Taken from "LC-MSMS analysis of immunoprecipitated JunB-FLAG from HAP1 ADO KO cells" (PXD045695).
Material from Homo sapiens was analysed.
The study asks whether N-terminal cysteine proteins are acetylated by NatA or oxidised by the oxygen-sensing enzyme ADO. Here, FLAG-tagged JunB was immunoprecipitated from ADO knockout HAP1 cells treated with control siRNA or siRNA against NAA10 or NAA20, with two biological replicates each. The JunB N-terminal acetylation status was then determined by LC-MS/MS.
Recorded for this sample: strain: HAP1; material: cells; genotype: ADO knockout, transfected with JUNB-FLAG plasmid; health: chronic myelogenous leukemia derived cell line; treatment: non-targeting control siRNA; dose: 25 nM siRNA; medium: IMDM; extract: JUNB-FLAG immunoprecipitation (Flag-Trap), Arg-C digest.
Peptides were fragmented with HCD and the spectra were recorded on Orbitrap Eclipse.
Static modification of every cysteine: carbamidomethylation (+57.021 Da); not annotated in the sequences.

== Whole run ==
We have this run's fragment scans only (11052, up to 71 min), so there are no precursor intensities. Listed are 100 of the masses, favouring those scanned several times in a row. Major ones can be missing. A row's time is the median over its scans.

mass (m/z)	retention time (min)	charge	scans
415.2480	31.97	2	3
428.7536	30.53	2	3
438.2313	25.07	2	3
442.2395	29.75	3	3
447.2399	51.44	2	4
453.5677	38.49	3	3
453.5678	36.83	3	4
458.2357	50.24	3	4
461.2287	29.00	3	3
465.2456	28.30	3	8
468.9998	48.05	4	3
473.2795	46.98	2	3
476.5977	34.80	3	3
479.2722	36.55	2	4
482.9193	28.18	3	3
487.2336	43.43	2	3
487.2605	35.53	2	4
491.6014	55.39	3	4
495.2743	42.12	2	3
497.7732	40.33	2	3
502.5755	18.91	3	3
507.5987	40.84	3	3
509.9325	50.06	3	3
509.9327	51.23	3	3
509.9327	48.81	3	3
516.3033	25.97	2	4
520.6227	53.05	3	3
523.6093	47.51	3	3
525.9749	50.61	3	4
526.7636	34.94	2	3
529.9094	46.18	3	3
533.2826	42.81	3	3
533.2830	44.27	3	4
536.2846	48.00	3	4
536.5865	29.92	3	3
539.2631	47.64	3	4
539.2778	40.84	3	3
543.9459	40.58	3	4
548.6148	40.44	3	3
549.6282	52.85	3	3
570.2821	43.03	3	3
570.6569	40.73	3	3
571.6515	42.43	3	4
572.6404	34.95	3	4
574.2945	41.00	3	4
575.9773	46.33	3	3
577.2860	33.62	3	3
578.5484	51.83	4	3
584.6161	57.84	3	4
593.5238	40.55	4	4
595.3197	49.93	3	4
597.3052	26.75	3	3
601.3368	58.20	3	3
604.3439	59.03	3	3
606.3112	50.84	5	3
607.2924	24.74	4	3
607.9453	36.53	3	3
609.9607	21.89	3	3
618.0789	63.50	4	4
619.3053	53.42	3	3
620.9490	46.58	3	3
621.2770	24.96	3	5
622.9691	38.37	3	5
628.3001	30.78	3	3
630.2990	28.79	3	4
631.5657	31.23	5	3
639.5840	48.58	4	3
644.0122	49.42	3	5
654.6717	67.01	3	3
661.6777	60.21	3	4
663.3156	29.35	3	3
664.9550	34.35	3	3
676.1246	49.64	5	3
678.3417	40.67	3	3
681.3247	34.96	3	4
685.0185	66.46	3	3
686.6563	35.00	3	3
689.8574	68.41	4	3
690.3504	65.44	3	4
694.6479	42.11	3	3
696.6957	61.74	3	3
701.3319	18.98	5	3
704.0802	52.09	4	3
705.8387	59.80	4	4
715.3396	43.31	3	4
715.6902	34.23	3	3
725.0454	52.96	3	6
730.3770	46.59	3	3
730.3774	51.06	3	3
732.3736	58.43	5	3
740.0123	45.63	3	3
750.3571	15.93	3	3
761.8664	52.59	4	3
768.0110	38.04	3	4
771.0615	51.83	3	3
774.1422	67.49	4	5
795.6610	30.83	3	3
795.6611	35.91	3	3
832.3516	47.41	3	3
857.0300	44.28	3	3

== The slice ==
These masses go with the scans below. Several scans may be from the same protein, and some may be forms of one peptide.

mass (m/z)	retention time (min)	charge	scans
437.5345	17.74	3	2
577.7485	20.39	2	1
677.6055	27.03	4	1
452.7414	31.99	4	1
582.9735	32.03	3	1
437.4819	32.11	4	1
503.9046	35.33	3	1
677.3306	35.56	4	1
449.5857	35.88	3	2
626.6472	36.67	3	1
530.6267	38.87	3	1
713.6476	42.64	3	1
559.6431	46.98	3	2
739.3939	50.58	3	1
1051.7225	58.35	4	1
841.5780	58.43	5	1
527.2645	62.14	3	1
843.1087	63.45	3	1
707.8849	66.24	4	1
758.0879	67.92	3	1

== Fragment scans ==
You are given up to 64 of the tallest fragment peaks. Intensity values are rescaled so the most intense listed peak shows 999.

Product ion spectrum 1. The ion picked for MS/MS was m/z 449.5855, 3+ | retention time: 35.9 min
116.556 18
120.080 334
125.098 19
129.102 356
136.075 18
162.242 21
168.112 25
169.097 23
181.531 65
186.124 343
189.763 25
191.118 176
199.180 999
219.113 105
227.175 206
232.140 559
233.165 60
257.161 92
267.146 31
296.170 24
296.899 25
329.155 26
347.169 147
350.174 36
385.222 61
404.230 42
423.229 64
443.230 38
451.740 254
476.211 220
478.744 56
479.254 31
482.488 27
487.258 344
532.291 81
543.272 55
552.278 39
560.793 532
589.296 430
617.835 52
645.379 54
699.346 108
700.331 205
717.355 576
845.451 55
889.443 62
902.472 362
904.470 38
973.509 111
Top hit: LIFAGKQLEDGR, 99%
Protein: Ubiquitin-ribosomal protein eS31 fusion protein (RPS27A, P62979) (or a close relative)
Fragment annotation:
232.140,y2 +GR
347.169,y3 +D
476.211,y4 +E
589.296,y5 +L
717.355,y6 +Q
845.451,y7 +K
423.229,y7++
902.472,y8 +G
451.740,y8++
973.509,y9 +A
487.258,y9++
560.793,y10++ +F
227.175,b2 +LI
329.155,y3-H2O
699.346,y6-H2O
700.331,y6-NH3
350.174,y6-H2O++
443.230,y8-NH3++
478.744,y9-NH3++
552.278,y10-NH3++
199.180,a2
186.124,internal GK
191.118,internal FA-CO
219.113,internal FA
257.161,internal KQ
385.222,internal AGKQ
404.230,internal FAGK
120.080,imm. F

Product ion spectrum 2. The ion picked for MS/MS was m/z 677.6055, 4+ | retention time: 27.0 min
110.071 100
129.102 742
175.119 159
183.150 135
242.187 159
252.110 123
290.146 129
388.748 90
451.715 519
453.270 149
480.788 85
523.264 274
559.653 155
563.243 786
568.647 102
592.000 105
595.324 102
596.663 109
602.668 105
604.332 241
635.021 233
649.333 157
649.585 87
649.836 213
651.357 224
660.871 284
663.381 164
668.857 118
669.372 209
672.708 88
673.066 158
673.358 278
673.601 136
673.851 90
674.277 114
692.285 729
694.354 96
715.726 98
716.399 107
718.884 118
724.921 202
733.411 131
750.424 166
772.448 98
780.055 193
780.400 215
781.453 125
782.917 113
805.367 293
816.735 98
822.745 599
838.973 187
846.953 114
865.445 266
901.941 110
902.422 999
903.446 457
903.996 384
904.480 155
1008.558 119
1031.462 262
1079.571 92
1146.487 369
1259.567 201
Top hit: IKQIRHESGASIKIDEPLEGSEDR, 99%
Protein: Heterogeneous nuclear ribonucleoprotein K (HNRNPK, P61978)
Fragment annotation:
175.119,y1 +R
290.146,y2 +D
563.243,y5 +GSE
692.285,y6 +E
805.367,y7 +L
902.422,y8 +P
451.715,y8++
1031.462,y9 +E
1146.487,y10 +D
1259.567,y11 +I
901.941,y17++
780.055,y21+++
822.745,y22+++ +Q
865.445,y23+++ +K
649.333,y23++++
242.187,b2 +IK
388.748,b6++
453.270,b7++ +E
604.332,b11++
660.871,b12++ +I
724.921,b13++ +K
781.453,b14++ +I
838.973,b15++ +D
559.653,b15+++
602.668,b16+++ +E
635.021,b17+++ +P
1008.558,b18++ +L
672.708,b18+++
715.726,b19+++ +E
674.277,y6-H2O
595.324,b11-H2O++
716.399,b13-NH3++
772.448,b14-H2O++
110.071,imm. H
649.585,y23++++ isotope
649.836,y23++++ 2nd isotope

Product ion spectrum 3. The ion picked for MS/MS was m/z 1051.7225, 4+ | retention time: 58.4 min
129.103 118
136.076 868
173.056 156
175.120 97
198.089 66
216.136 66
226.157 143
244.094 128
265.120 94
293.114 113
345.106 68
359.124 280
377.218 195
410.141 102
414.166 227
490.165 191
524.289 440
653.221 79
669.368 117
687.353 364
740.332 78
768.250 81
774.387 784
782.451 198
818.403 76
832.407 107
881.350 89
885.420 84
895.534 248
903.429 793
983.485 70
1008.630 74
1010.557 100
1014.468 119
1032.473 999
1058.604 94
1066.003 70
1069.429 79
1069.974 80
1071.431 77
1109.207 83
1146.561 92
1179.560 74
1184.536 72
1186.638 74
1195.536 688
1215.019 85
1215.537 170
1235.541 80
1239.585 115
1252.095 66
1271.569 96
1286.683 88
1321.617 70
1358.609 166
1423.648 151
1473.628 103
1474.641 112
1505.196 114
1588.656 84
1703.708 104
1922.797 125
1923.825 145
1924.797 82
Top hit: GDADMYDLPKKEDALLYQSKGYNDDYYEESYFTTR, 99%
Protein: Emerin (EMD, P50402)
Fragment annotation:
175.120,y1 +R
377.218,y3 +TT
524.289,y4 +F
687.353,y5 +Y
774.387,y6 +S
903.429,y7 +E
1032.473,y8 +E
1195.536,y9 +Y
1358.609,y10 +Y
1473.628,y11 +D
1588.656,y12 +D
1922.797,y15 +GYN
1215.019,y19++
1271.569,y20++ +L
173.056,b2 +GD
244.094,b3 +A
359.124,b4 +D
490.165,b5 +M
653.221,b6 +Y
768.250,b7 +D
881.350,b8 +L
1423.648,b25++
1505.196,b26++ +Y
885.420,y7-H2O
1014.468,y8-H2O
216.136,internal SK
226.157,internal PK
265.120,internal YE-CO
293.114,internal YE
345.106,internal NDD
410.141,internal DMY
669.368,internal PKKEDA
136.076,imm. Y
1474.641,y11 isotope

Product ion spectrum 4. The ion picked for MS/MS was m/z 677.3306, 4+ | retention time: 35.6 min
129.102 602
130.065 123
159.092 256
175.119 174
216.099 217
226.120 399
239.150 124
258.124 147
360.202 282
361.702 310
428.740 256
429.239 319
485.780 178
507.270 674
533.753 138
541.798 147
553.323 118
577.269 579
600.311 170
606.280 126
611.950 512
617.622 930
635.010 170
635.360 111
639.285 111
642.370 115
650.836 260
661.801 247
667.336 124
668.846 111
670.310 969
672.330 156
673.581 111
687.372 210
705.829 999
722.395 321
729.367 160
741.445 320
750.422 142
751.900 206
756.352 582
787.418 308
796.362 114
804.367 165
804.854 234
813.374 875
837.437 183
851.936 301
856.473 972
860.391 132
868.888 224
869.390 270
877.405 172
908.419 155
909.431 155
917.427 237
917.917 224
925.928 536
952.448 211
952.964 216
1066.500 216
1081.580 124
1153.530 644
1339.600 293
Top hit: KQKWAVDPQNTAWSNDDSKFGQR, 99%
Protein: PIN2/TERF1-interacting telomerase inhibitor 1 (PINX1, Q96BK5)
Fragment annotation:
175.119,y1 +R
360.202,y3 +GQ
507.270,y4 +F
635.360,y5 +K
722.395,y6 +S
361.702,y6++
837.437,y7 +D
952.448,y8 +D
1066.500,y9 +N
533.753,y9++
1153.530,y10 +S
577.269,y10++
1339.600,y11 +W
670.310,y11++
705.829,y12++ +A
756.352,y13++ +T
813.374,y14++ +N
877.405,y15++ +Q
925.928,y16++ +P
617.622,y16+++
642.370,b5
741.445,b6 +V
856.473,b7 +D
428.740,b7++
1081.580,b9 +PQ
661.801,y11-NH3++
804.367,y14-H2O++
804.854,y14-NH3++
868.888,y15-NH3++
917.427,y16-NH3++
239.150,b2-H2O
553.323,b4-H2O
216.099,internal NT
226.120,internal PQ
258.124,internal WA
159.092,imm. W
869.390,y15-NH3++ isotope

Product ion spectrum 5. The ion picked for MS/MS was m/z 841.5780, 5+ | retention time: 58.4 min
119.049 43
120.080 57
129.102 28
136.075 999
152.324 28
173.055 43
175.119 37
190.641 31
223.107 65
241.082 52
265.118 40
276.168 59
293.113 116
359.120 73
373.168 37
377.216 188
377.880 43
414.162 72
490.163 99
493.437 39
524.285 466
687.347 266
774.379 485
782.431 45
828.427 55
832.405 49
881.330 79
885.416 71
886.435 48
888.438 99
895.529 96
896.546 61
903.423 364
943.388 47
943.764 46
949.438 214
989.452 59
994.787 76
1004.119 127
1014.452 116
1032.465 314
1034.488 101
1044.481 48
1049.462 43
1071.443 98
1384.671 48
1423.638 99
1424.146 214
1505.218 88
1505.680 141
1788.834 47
Same neutral mass as scan 3, in a different charge state and at about the same time. The peaks in common include scan 3's b25++, y1, y3, y4, y5, y6, y7 and y8.
Top hit: GDADMYDLPKKEDALLYQSKGYNDDYYEESYFTTR, 90%
Protein: Emerin (EMD, P50402)
Fragment annotation:
175.119,y1 +R
276.168,y2 +T
377.216,y3 +T
524.285,y4 +F
687.347,y5 +Y
774.379,y6 +S
903.423,y7 +E
1032.465,y8 +E
173.055,b2 +GD
359.120,b4 +AD
490.163,b5 +M
881.330,b8 +YDL
888.438,b16++
1423.638,b25++
949.438,b25+++
885.416,y7-H2O
1014.452,y8-H2O
265.118,internal YE-CO
293.113,internal YE
120.080,imm. F
136.075,imm. Y
1424.146,b25++ isotope

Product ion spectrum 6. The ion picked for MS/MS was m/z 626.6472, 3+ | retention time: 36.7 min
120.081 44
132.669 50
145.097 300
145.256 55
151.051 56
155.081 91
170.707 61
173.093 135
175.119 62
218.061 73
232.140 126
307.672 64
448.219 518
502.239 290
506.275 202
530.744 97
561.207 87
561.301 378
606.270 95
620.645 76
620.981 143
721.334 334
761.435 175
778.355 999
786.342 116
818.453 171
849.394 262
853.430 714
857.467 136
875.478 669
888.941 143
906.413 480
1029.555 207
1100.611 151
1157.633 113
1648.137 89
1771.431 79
Top hit: TATLRAFGGPGAGCISEGR, 99%
Protein: Fructosamine-3-kinase (FN3K, Q9H479)
Fragment annotation:
175.119,y1 +R
232.140,y2 +G
448.219,y4 +SE
561.301,y5 +I
721.334,y6 +C
778.355,y7 +G
849.394,y8 +A
906.413,y9 +G
502.239,y10++ +P
530.744,y11++ +G
853.430,y17++
888.941,y18++ +A
173.093,b2 +TA
761.435,b7
818.453,b8 +G
875.478,b9 +G
1029.555,b11 +PG
155.081,b2-H2O
857.467,b9-H2O
506.275,b11-H2O++
145.097,a2
620.645,parent-H2O+++
620.981,parent-NH3+++
218.061,internal GC
120.081,imm. F

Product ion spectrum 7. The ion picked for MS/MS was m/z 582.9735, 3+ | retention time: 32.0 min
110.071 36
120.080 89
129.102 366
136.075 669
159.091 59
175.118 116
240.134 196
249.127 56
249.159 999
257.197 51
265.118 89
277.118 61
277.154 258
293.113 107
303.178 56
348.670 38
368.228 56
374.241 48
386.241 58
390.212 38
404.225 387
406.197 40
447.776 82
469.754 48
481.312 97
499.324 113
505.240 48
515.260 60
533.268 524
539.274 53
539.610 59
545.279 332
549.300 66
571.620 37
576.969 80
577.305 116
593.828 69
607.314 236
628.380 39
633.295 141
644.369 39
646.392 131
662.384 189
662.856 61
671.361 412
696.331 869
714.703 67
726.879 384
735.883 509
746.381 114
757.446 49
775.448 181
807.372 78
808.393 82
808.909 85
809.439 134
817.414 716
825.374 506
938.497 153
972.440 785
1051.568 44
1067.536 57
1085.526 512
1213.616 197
Top hit: LYEKKIFEYETQR, 99%
Protein: Emerin (EMD, P50402)
Fragment annotation:
175.118,y1 +R
303.178,y2 +Q
404.225,y3 +T
533.268,y4 +E
696.331,y5 +Y
348.670,y5++
825.374,y6 +E
972.440,y7 +F
1085.526,y8 +I
1213.616,y9 +K
607.314,y9++
671.361,y10++ +K
735.883,y11++ +E
817.414,y12++ +Y
545.279,y12+++
277.154,b2 +LY
406.197,b3 +E
662.384,b5 +KK
515.260,y4-H2O
726.879,y11-H2O++
808.909,y12-NH3++
249.159,a2
576.969,parent-H2O+++
257.197,internal KK
265.118,internal YE-CO
277.118,internal FE
293.113,internal YE
368.228,internal EKK-H2O
386.241,internal EKK
499.324,internal EKKI
549.300,internal YEKK
120.080,imm. F
136.075,imm. Y
577.305,parent-H2O+++ isotope

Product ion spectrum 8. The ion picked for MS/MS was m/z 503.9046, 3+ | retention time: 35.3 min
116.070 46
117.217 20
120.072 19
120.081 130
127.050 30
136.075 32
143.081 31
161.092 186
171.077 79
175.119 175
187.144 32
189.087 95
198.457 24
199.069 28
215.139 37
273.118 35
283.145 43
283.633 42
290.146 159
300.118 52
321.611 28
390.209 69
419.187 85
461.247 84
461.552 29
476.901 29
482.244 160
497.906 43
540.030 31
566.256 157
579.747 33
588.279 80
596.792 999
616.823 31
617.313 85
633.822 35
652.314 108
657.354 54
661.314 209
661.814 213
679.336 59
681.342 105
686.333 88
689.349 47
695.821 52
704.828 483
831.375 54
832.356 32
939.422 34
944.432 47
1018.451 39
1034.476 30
Top hit: TSEPREMLFEDR, 99%
Protein: Lysine-specific demethylase RSBN1L (RSBN1L, Q6PCB5)
Fragment annotation:
175.119,y1 +R
290.146,y2 +D
419.187,y3 +E
566.256,y4 +F
283.633,y4++
679.336,y5 +L
939.422,y7 +EM
596.792,y9++ +PR
661.314,y10++ +E
704.828,y11++ +S
189.087,b2 +TS
831.375,b7
273.118,y2-NH3
588.279,y9-NH3++
652.314,y10-H2O++
695.821,y11-H2O++
171.077,b2-H2O
300.118,b3-H2O
161.092,a2
497.906,parent-H2O+++
120.081,imm. F
661.814,y10++ isotope

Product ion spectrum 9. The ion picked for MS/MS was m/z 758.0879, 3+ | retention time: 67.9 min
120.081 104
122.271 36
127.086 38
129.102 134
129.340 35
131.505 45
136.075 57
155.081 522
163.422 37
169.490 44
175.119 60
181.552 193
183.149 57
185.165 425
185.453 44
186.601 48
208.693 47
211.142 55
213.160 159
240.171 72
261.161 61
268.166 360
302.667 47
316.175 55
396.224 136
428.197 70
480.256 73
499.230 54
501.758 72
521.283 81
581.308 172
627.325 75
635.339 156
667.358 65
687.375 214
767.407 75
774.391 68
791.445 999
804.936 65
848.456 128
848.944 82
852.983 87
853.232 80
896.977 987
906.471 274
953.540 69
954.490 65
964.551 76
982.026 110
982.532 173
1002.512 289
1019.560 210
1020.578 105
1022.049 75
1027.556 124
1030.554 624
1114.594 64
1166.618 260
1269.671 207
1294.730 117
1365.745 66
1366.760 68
Top hit: IVPGLPSGWAKFLDPITGTFR, 99%
Protein: Ubiquitin carboxyl-terminal hydrolase 8 (USP8, P40818)
Fragment annotation:
175.119,y1 +R
480.256,y4 +GTF
581.308,y5 +T
791.445,y7 +PI
396.224,y7++
906.471,y8 +D
1019.560,y9 +L
1166.618,y10 +F
1294.730,y11 +K
1365.745,y12 +A
804.936,y14++ +GW
848.456,y15++ +S
896.977,y16++ +P
982.026,y18++ +GL
1030.554,y19++ +P
687.375,y19+++
213.160,b2 +IV
1002.512,y9-NH3
501.758,y9-NH3++
767.407,y13-H2O++
1022.049,y19-NH3++
185.165,a2
127.086,internal PG-CO
155.081,internal PG
261.161,internal FL
268.166,internal PGL
428.197,internal PSGW
499.230,internal PSGWA
627.325,internal PSGWAK
120.081,imm. F
982.532,y18++ isotope
1366.760,y12 isotope

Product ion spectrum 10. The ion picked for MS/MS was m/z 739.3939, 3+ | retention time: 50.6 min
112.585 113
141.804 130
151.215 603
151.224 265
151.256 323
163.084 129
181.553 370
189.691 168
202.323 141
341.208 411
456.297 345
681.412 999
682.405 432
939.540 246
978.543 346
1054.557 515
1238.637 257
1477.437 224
Top hit: ERLAALGLDDPSPAEPGAPALR, 60%
Protein: RNA-binding E3 ubiquitin-protein ligase MEX3C (MEX3C, Q5U5Q3), if the peptide is right
Fragment annotation:
456.297,y4
681.412,y7 +PGA
341.208,y7++
978.543,y10 +PAE
939.540,b9
1054.557,b10 +D
1238.637,b12 +PS

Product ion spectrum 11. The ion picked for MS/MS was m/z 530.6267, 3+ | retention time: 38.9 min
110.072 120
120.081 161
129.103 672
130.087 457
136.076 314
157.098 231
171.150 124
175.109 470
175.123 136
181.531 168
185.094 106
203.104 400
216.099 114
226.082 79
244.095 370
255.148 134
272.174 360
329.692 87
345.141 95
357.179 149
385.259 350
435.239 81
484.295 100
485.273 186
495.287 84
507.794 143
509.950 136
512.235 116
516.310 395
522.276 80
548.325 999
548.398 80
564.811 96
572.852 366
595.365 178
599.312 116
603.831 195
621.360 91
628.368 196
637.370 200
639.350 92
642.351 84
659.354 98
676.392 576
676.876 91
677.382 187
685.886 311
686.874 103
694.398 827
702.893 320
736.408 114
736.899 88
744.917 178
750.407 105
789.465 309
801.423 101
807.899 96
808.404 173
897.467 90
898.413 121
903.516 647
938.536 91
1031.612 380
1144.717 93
Top hit: TTNEIKNLQYLPR, 99%
Protein: Lysine-specific demethylase RSBN1L (RSBN1L, Q6PCB5)
Fragment annotation:
175.123,y1 +R
272.174,y2 +P
385.259,y3 +L
548.325,y4 +Y
676.392,y5 +Q
789.465,y6 +L
903.516,y7 +N
1031.612,y8 +K
516.310,y8++
572.852,y9++ +I
637.370,y10++ +E
694.398,y11++ +N
744.917,y12++ +T
203.104,b2 +TT
801.423,b7
255.148,y2-NH3
659.354,y5-NH3
507.794,y8-NH3++
628.368,y10-H2O++
685.886,y11-NH3++
736.408,y12-NH3++
185.094,b2-H2O
897.467,b8-NH3
175.109,a2
216.099,internal TN
244.095,internal NE
345.141,internal TNE
357.179,internal NEI
484.295,internal KNLQ
485.273,internal NEIK
136.076,imm. Y

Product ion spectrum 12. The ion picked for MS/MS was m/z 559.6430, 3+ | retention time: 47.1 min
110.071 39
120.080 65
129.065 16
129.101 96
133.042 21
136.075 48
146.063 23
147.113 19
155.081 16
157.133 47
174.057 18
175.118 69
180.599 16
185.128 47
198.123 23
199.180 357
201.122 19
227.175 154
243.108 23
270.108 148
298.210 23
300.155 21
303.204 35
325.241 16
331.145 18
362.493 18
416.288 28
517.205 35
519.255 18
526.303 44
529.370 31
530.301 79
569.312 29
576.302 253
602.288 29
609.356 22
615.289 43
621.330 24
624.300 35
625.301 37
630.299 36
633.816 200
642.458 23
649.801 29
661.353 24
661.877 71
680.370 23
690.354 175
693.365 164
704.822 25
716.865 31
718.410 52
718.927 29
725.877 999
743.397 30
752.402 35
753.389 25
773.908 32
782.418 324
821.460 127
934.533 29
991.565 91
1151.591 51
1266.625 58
Top hit: ILALDCGLKYNQIR, 99%
Protein: Multifunctional protein CAD (CAD, P27708)
Fragment annotation:
175.118,y1 +R
530.301,y4 +NQI
693.365,y5 +Y
821.460,y6 +K
934.533,y7 +L
991.565,y8 +G
1151.591,y9 +C
576.302,y9++
1266.625,y10 +D
633.816,y10++
690.354,y11++ +L
725.877,y12++ +A
782.418,y13++ +L
227.175,b2 +IL
298.210,b3 +A
625.301,y10-NH3++
716.865,y12-H2O++
773.908,y13-NH3++
743.397,b13-NH3++
199.180,a2
157.133,internal LA-CO
185.128,internal LA
243.108,internal NQ
300.155,internal ALD
331.145,internal CGL
519.255,internal YNQI
133.042,imm. C(cam)
136.075,imm. Y

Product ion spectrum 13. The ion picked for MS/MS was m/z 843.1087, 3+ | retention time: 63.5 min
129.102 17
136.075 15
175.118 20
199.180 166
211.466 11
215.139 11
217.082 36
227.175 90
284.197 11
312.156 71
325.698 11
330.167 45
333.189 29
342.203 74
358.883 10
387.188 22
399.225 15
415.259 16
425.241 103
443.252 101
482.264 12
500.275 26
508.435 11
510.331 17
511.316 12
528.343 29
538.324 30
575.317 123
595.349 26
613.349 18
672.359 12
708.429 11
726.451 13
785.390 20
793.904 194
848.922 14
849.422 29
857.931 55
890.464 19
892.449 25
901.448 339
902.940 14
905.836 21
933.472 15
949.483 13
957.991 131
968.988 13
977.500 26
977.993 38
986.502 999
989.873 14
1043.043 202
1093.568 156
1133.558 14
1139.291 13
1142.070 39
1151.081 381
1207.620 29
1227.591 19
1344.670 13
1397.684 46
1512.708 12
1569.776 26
Top hit: LLDTIGISQPQWRELSDLESAR, 99%
Protein: Multifunctional protein CAD (CAD, P27708)
Fragment annotation:
175.118,y1 +R
333.189,y3 +SA
575.317,y5 +LE
890.464,y8 +LSD
793.904,y13++
857.931,y14++ +Q
901.448,y15++ +S
957.991,y16++ +I
986.502,y17++ +G
1043.043,y18++ +I
1093.568,y19++ +T
1151.081,y20++ +D
1207.620,y21++ +L
227.175,b2 +LL
342.203,b3 +D
443.252,b4 +T
1344.670,y11-NH3
1569.776,y13-NH3
785.390,y13-NH3++
848.922,y14-H2O++
849.422,y14-NH3++
892.449,y15-H2O++
949.483,y16-NH3++
977.500,y17-H2O++
977.993,y17-NH3++
1142.070,y20-H2O++
425.241,b4-H2O
538.324,b5-H2O
595.349,b6-H2O
708.429,b7-H2O
199.180,a2
415.259,a4
215.139,internal TI
217.082,internal DT
284.197,internal IGI
312.156,internal LDT-H2O
330.167,internal LDT
387.188,internal DTIG

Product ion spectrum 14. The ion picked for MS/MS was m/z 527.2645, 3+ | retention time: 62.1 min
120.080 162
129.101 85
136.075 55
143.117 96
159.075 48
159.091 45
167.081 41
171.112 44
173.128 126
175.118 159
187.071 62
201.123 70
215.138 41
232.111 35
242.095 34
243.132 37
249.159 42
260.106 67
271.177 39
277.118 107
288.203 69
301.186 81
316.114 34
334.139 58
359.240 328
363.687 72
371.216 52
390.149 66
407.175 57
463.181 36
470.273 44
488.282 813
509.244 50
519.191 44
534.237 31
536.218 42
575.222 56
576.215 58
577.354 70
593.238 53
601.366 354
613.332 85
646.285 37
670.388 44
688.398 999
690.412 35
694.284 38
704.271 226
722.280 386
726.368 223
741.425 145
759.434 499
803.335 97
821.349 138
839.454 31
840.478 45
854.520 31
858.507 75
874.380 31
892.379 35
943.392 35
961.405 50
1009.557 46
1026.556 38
Top hit: QMFEGEVASLEALR, 99%
Protein: Fructosamine-3-kinase (FN3K, Q9H479)
Fragment annotation:
175.118,y1 +R
288.203,y2 +L
359.240,y3 +A
488.282,y4 +E
601.366,y5 +L
301.186,y5++
688.398,y6 +S
759.434,y7 +A
858.507,y8 +V
726.368,y13++
260.106,b2 +QM
407.175,b3 +F
536.218,b4 +E
593.238,b5 +G
722.280,b6 +E
821.349,b7 +V
892.379,b8 +A
271.177,y2-NH3
470.273,y4-H2O
670.388,y6-H2O
741.425,y7-H2O
371.216,y7-H2O++
1026.556,y10-H2O
242.095,b2-H2O
390.149,b3-NH3
519.191,b4-NH3
575.222,b5-H2O
576.215,b5-NH3
704.271,b6-H2O
803.335,b7-H2O
874.380,b8-H2O
961.405,b9-H2O
232.111,a2
694.284,a6
143.117,internal VA-CO
159.075,internal AS
171.112,internal VA
173.128,internal SL-CO
187.071,internal EG
201.123,internal SL
215.138,internal LE-CO
243.132,internal LE
277.118,internal FE
316.114,internal EGE
334.139,internal FEG
463.181,internal FEGE
120.080,imm. F

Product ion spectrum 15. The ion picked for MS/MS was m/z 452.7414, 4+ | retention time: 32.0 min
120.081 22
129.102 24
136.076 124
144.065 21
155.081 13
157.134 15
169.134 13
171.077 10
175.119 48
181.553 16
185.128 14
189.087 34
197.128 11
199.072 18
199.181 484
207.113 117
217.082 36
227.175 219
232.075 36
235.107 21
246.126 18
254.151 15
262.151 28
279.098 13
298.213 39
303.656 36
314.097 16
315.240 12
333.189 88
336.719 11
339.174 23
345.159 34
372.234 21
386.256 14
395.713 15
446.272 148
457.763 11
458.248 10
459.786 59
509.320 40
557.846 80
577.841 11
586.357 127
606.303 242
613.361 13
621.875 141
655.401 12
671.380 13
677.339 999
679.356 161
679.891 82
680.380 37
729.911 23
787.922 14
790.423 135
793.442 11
Top hit: AYDTDAGPVFVKVNRR, 99%
Protein: Fructosamine-3-kinase (FN3K, Q9H479)
Fragment annotation:
175.119,y1 +R
336.719,y5++
459.786,y7++ +FV
509.320,y8++ +V
557.846,y9++ +P
372.234,y9+++
586.357,y10++ +G
621.875,y11++ +A
729.911,y13++ +TD
235.107,b2 +AY
655.401,y5-NH3
577.841,y10-NH3++
613.361,y11-NH3++
207.113,a2
254.151,internal GPV
120.081,imm. F
136.076,imm. Y

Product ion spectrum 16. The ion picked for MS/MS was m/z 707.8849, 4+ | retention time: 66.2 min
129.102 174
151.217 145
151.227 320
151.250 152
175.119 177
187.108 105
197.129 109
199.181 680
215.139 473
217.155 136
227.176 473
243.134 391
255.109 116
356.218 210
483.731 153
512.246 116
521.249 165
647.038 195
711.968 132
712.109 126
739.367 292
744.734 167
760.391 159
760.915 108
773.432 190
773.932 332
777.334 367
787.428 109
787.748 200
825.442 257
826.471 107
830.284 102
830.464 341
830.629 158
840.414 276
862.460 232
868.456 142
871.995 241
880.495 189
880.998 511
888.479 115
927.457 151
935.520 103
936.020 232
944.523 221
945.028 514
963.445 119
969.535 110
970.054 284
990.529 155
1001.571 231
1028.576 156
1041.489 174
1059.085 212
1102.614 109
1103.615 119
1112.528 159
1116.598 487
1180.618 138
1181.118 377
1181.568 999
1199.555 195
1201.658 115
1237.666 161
Top hit: ILELEDDIQTISEKVLTKEVELDR, 90%
Protein: Calcium-binding and coiled-coil domain-containing protein 1 (CALCOCO1, Q9P1Z2)
Fragment annotation:
175.119,y1 +R
760.391,y6
888.479,y7 +K
1102.614,y9 +LT
773.432,y13++
880.495,y15++ +TI
944.523,y16++ +Q
1180.618,y20++
227.176,b2 +IL
356.218,b3 +E
935.520,y16-H2O++
199.181,a2
773.932,y13++ isotope
1103.615,y9 isotope
1181.118,y20++ isotope

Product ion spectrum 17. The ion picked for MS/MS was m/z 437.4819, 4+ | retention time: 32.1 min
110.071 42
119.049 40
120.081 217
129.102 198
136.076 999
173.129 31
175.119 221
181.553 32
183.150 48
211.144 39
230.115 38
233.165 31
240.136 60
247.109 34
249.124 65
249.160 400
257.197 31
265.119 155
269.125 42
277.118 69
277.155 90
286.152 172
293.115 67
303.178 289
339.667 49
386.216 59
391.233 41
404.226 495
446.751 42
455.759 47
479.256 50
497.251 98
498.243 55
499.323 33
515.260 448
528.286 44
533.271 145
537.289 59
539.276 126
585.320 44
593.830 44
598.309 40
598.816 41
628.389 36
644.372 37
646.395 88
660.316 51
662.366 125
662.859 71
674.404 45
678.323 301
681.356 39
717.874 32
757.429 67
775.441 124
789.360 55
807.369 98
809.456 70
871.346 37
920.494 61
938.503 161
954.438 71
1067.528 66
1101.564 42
Same neutral mass as scan 7, at another charge and at about the same time. Recurring here: scan 7's b2, y1, y2, y3 and y4.
Top hit: LYEKKIFEYETQR, 90%
Protein: Emerin (EMD, P50402)
Fragment annotation:
175.119,y1 +R
303.178,y2 +Q
404.226,y3 +T
533.271,y4 +E
277.155,b2 +LY
286.152,y2-NH3
386.216,y3-H2O
515.260,y4-H2O
678.323,y5-H2O
339.667,y5-H2O++
807.369,y6-H2O
954.438,y7-H2O
1067.528,y8-H2O
598.309,y9-H2O++
644.372,b5-H2O
249.160,a2
230.115,internal TQ
249.124,internal FE-CO
257.197,internal KK
265.119,internal YE-CO
277.118,internal FE
293.115,internal YE
499.323,internal EKKI
120.081,imm. F
136.076,imm. Y
598.816,y9-H2O++ isotope

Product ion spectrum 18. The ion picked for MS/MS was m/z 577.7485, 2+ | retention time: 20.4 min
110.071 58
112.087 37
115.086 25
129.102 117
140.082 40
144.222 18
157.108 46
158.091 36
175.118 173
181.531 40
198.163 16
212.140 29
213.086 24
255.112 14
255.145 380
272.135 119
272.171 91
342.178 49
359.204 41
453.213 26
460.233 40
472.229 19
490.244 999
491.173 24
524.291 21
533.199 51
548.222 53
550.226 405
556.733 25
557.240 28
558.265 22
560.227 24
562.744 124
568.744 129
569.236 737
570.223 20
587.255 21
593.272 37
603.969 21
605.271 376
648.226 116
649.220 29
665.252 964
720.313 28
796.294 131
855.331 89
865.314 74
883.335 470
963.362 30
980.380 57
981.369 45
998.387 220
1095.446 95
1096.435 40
Top hit: RDYDDMSPR, 99%
Protein: Heterogeneous nuclear ribonucleoprotein K (HNRNPK, P61978)
Fragment annotation:
175.118,y1 +R
272.171,y2 +P
359.204,y3 +S
490.244,y4 +M
605.271,y5 +D
998.387,y8 +DYD
272.135,b2 +RD
550.226,b4 +YD
665.252,b5 +D
796.294,b6 +M
980.380,b8 +SP
157.108,y1-H2O
158.091,y1-NH3
255.145,y2-NH3
342.178,y3-NH3
472.229,y4-H2O
587.255,y5-H2O
981.369,y8-NH3
255.112,b2-NH3
533.199,b4-NH3
648.226,b5-NH3
865.314,b7-H2O
568.744,parent-H2O++
569.236,parent-NH3++
112.087,imm. R-NH3

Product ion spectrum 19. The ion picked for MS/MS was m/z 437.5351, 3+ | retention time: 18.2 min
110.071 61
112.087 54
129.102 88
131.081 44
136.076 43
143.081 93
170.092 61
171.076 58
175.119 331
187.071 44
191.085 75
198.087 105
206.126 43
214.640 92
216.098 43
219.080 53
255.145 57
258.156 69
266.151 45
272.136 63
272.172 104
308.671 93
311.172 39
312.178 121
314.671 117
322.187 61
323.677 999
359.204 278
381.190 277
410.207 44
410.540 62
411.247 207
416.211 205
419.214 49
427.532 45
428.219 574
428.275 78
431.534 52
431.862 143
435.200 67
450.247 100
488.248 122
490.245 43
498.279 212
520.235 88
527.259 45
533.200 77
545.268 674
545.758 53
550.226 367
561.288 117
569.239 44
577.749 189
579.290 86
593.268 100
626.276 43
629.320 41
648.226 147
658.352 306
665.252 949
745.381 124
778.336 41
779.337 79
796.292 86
Relative to scan 18, this peptide measures about 156.10 Da heavier. The peaks in common include that scan's b2, b4, b5, b6 and y1. Shifted by that mass: that scan's y2 to 428.275 (y3 here).
Top hit: RDYDDMSPRR, 99%
Protein: Heterogeneous nuclear ribonucleoprotein K (HNRNPK, P61978)
Fragment annotation:
175.119,y1 +R
428.275,y3 +PR
214.640,y3++
258.156,y4++ +S
323.677,y5++ +M
381.190,y6++ +D
520.235,y8++ +YD
577.749,y9++ +D
272.136,b2 +RD
435.200,b3 +Y
550.226,b4 +D
665.252,b5 +D
796.292,b6 +M
411.247,y3-NH3
206.126,y3-NH3++
498.279,y4-NH3
629.320,y5-NH3
314.671,y5-H2O++
569.239,y9-NH3++
533.200,b4-NH3
648.226,b5-NH3
431.534,parent-H2O+++
431.862,parent-NH3+++
191.085,internal MS-CO
219.080,internal MS
112.087,imm. R-NH3
136.076,imm. Y

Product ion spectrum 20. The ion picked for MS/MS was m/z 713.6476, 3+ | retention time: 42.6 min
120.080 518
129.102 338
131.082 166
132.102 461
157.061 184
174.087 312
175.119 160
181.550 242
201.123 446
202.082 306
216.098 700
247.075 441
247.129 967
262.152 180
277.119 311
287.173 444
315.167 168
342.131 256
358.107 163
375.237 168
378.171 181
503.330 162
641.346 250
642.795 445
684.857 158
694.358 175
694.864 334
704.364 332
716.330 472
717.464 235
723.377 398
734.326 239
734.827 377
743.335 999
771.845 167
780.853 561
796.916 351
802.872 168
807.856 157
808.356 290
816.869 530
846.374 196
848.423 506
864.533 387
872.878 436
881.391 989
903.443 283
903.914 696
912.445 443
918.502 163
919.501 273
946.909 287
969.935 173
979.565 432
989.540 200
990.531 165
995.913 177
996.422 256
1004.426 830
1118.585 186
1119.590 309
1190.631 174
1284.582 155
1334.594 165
Top hit: NSPEDKRAGGEESQFEMDI, 90%
Protein: Eukaryotic translation initiation factor 4E-binding protein 1 (EIF4EBP1, Q13541)
Fragment annotation:
132.102,y1 +I
247.129,y2 +D
378.171,y3 +M
734.827,y13++
202.082,b2 +NS
743.335,b14++
816.869,b15++ +F
881.391,b16++ +E
946.909,b17++ +M
1004.426,b18++ +D
734.326,b14-H2O++
807.856,b15-H2O++
808.356,b15-NH3++
872.878,b16-NH3++
995.913,b18-NH3++
174.087,a2
342.131,internal PED
120.080,imm. F
996.422,b18-NH3++ isotope

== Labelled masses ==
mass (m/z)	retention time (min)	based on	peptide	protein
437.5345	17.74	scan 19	RDYDDMSPRR	HNRNPK
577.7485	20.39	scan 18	RDYDDMSPR	HNRNPK
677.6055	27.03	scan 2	IKQIRHESGASIKIDEPLEGSEDR	HNRNPK
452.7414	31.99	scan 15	AYDTDAGPVFVKVNRR	FN3K
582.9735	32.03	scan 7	LYEKKIFEYETQR	EMD
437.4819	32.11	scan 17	LYEKKIFEYETQR	EMD
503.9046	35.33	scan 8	TSEPREMLFEDR	RSBN1L
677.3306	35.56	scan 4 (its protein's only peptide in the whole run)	KQKWAVDPQNTAWSNDDSKFGQR	PINX1 (rests on one peptide)
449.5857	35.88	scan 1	LIFAGKQLEDGR	RPS27A (or a close relative)
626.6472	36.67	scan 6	TATLRAFGGPGAGCISEGR	FN3K
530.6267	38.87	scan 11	TTNEIKNLQYLPR	RSBN1L
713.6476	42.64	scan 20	NSPEDKRAGGEESQFEMDI	EIF4EBP1
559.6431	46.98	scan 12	ILALDCGLKYNQIR	CAD
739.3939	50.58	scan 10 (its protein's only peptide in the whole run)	ERLAALGLDDPSPAEPGAPALR (uncertain)	MEX3C, if the peptide is right (rests on one peptide)
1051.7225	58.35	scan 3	GDADMYDLPKKEDALLYQSKGYNDDYYEESYFTTR	EMD
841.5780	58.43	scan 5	GDADMYDLPKKEDALLYQSKGYNDDYYEESYFTTR	EMD
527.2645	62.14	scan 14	QMFEGEVASLEALR	FN3K
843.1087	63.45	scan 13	LLDTIGISQPQWRELSDLESAR	CAD
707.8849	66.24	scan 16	ILELEDDIQTISEKVLTKEVELDR	CALCOCO1
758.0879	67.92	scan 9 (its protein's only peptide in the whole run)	IVPGLPSGWAKFLDPITGTFR	USP8 (rests on one peptide)

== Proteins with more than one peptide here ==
- Scans 2, 18 and 19: 3 peptides of Heterogeneous nuclear ribonucleoprotein K (HNRNPK, P61978). These scans cover residues 278-287 and 410-433 of its 463 residues.
- Scans 3, 5, 7 and 17: 2 peptides of Emerin (EMD, P50402). These scans cover residues 33-45 and 69-103 of its 254 residues.
- Scans 6, 14 and 15: 3 peptides of Fructosamine-3-kinase (FN3K, Q9H479). These scans cover residues 11-45 and 50-63 of its 309 residues.
- Scans 8 and 11: 2 peptides of Lysine-specific demethylase RSBN1L (RSBN1L, Q6PCB5). These scans cover residues 543-567 of its 846 residues.
- Scans 12 and 13: 2 peptides of Multifunctional protein CAD (CAD, P27708). These scans cover residues 178-191 and 1054-1075 of its 2225 residues.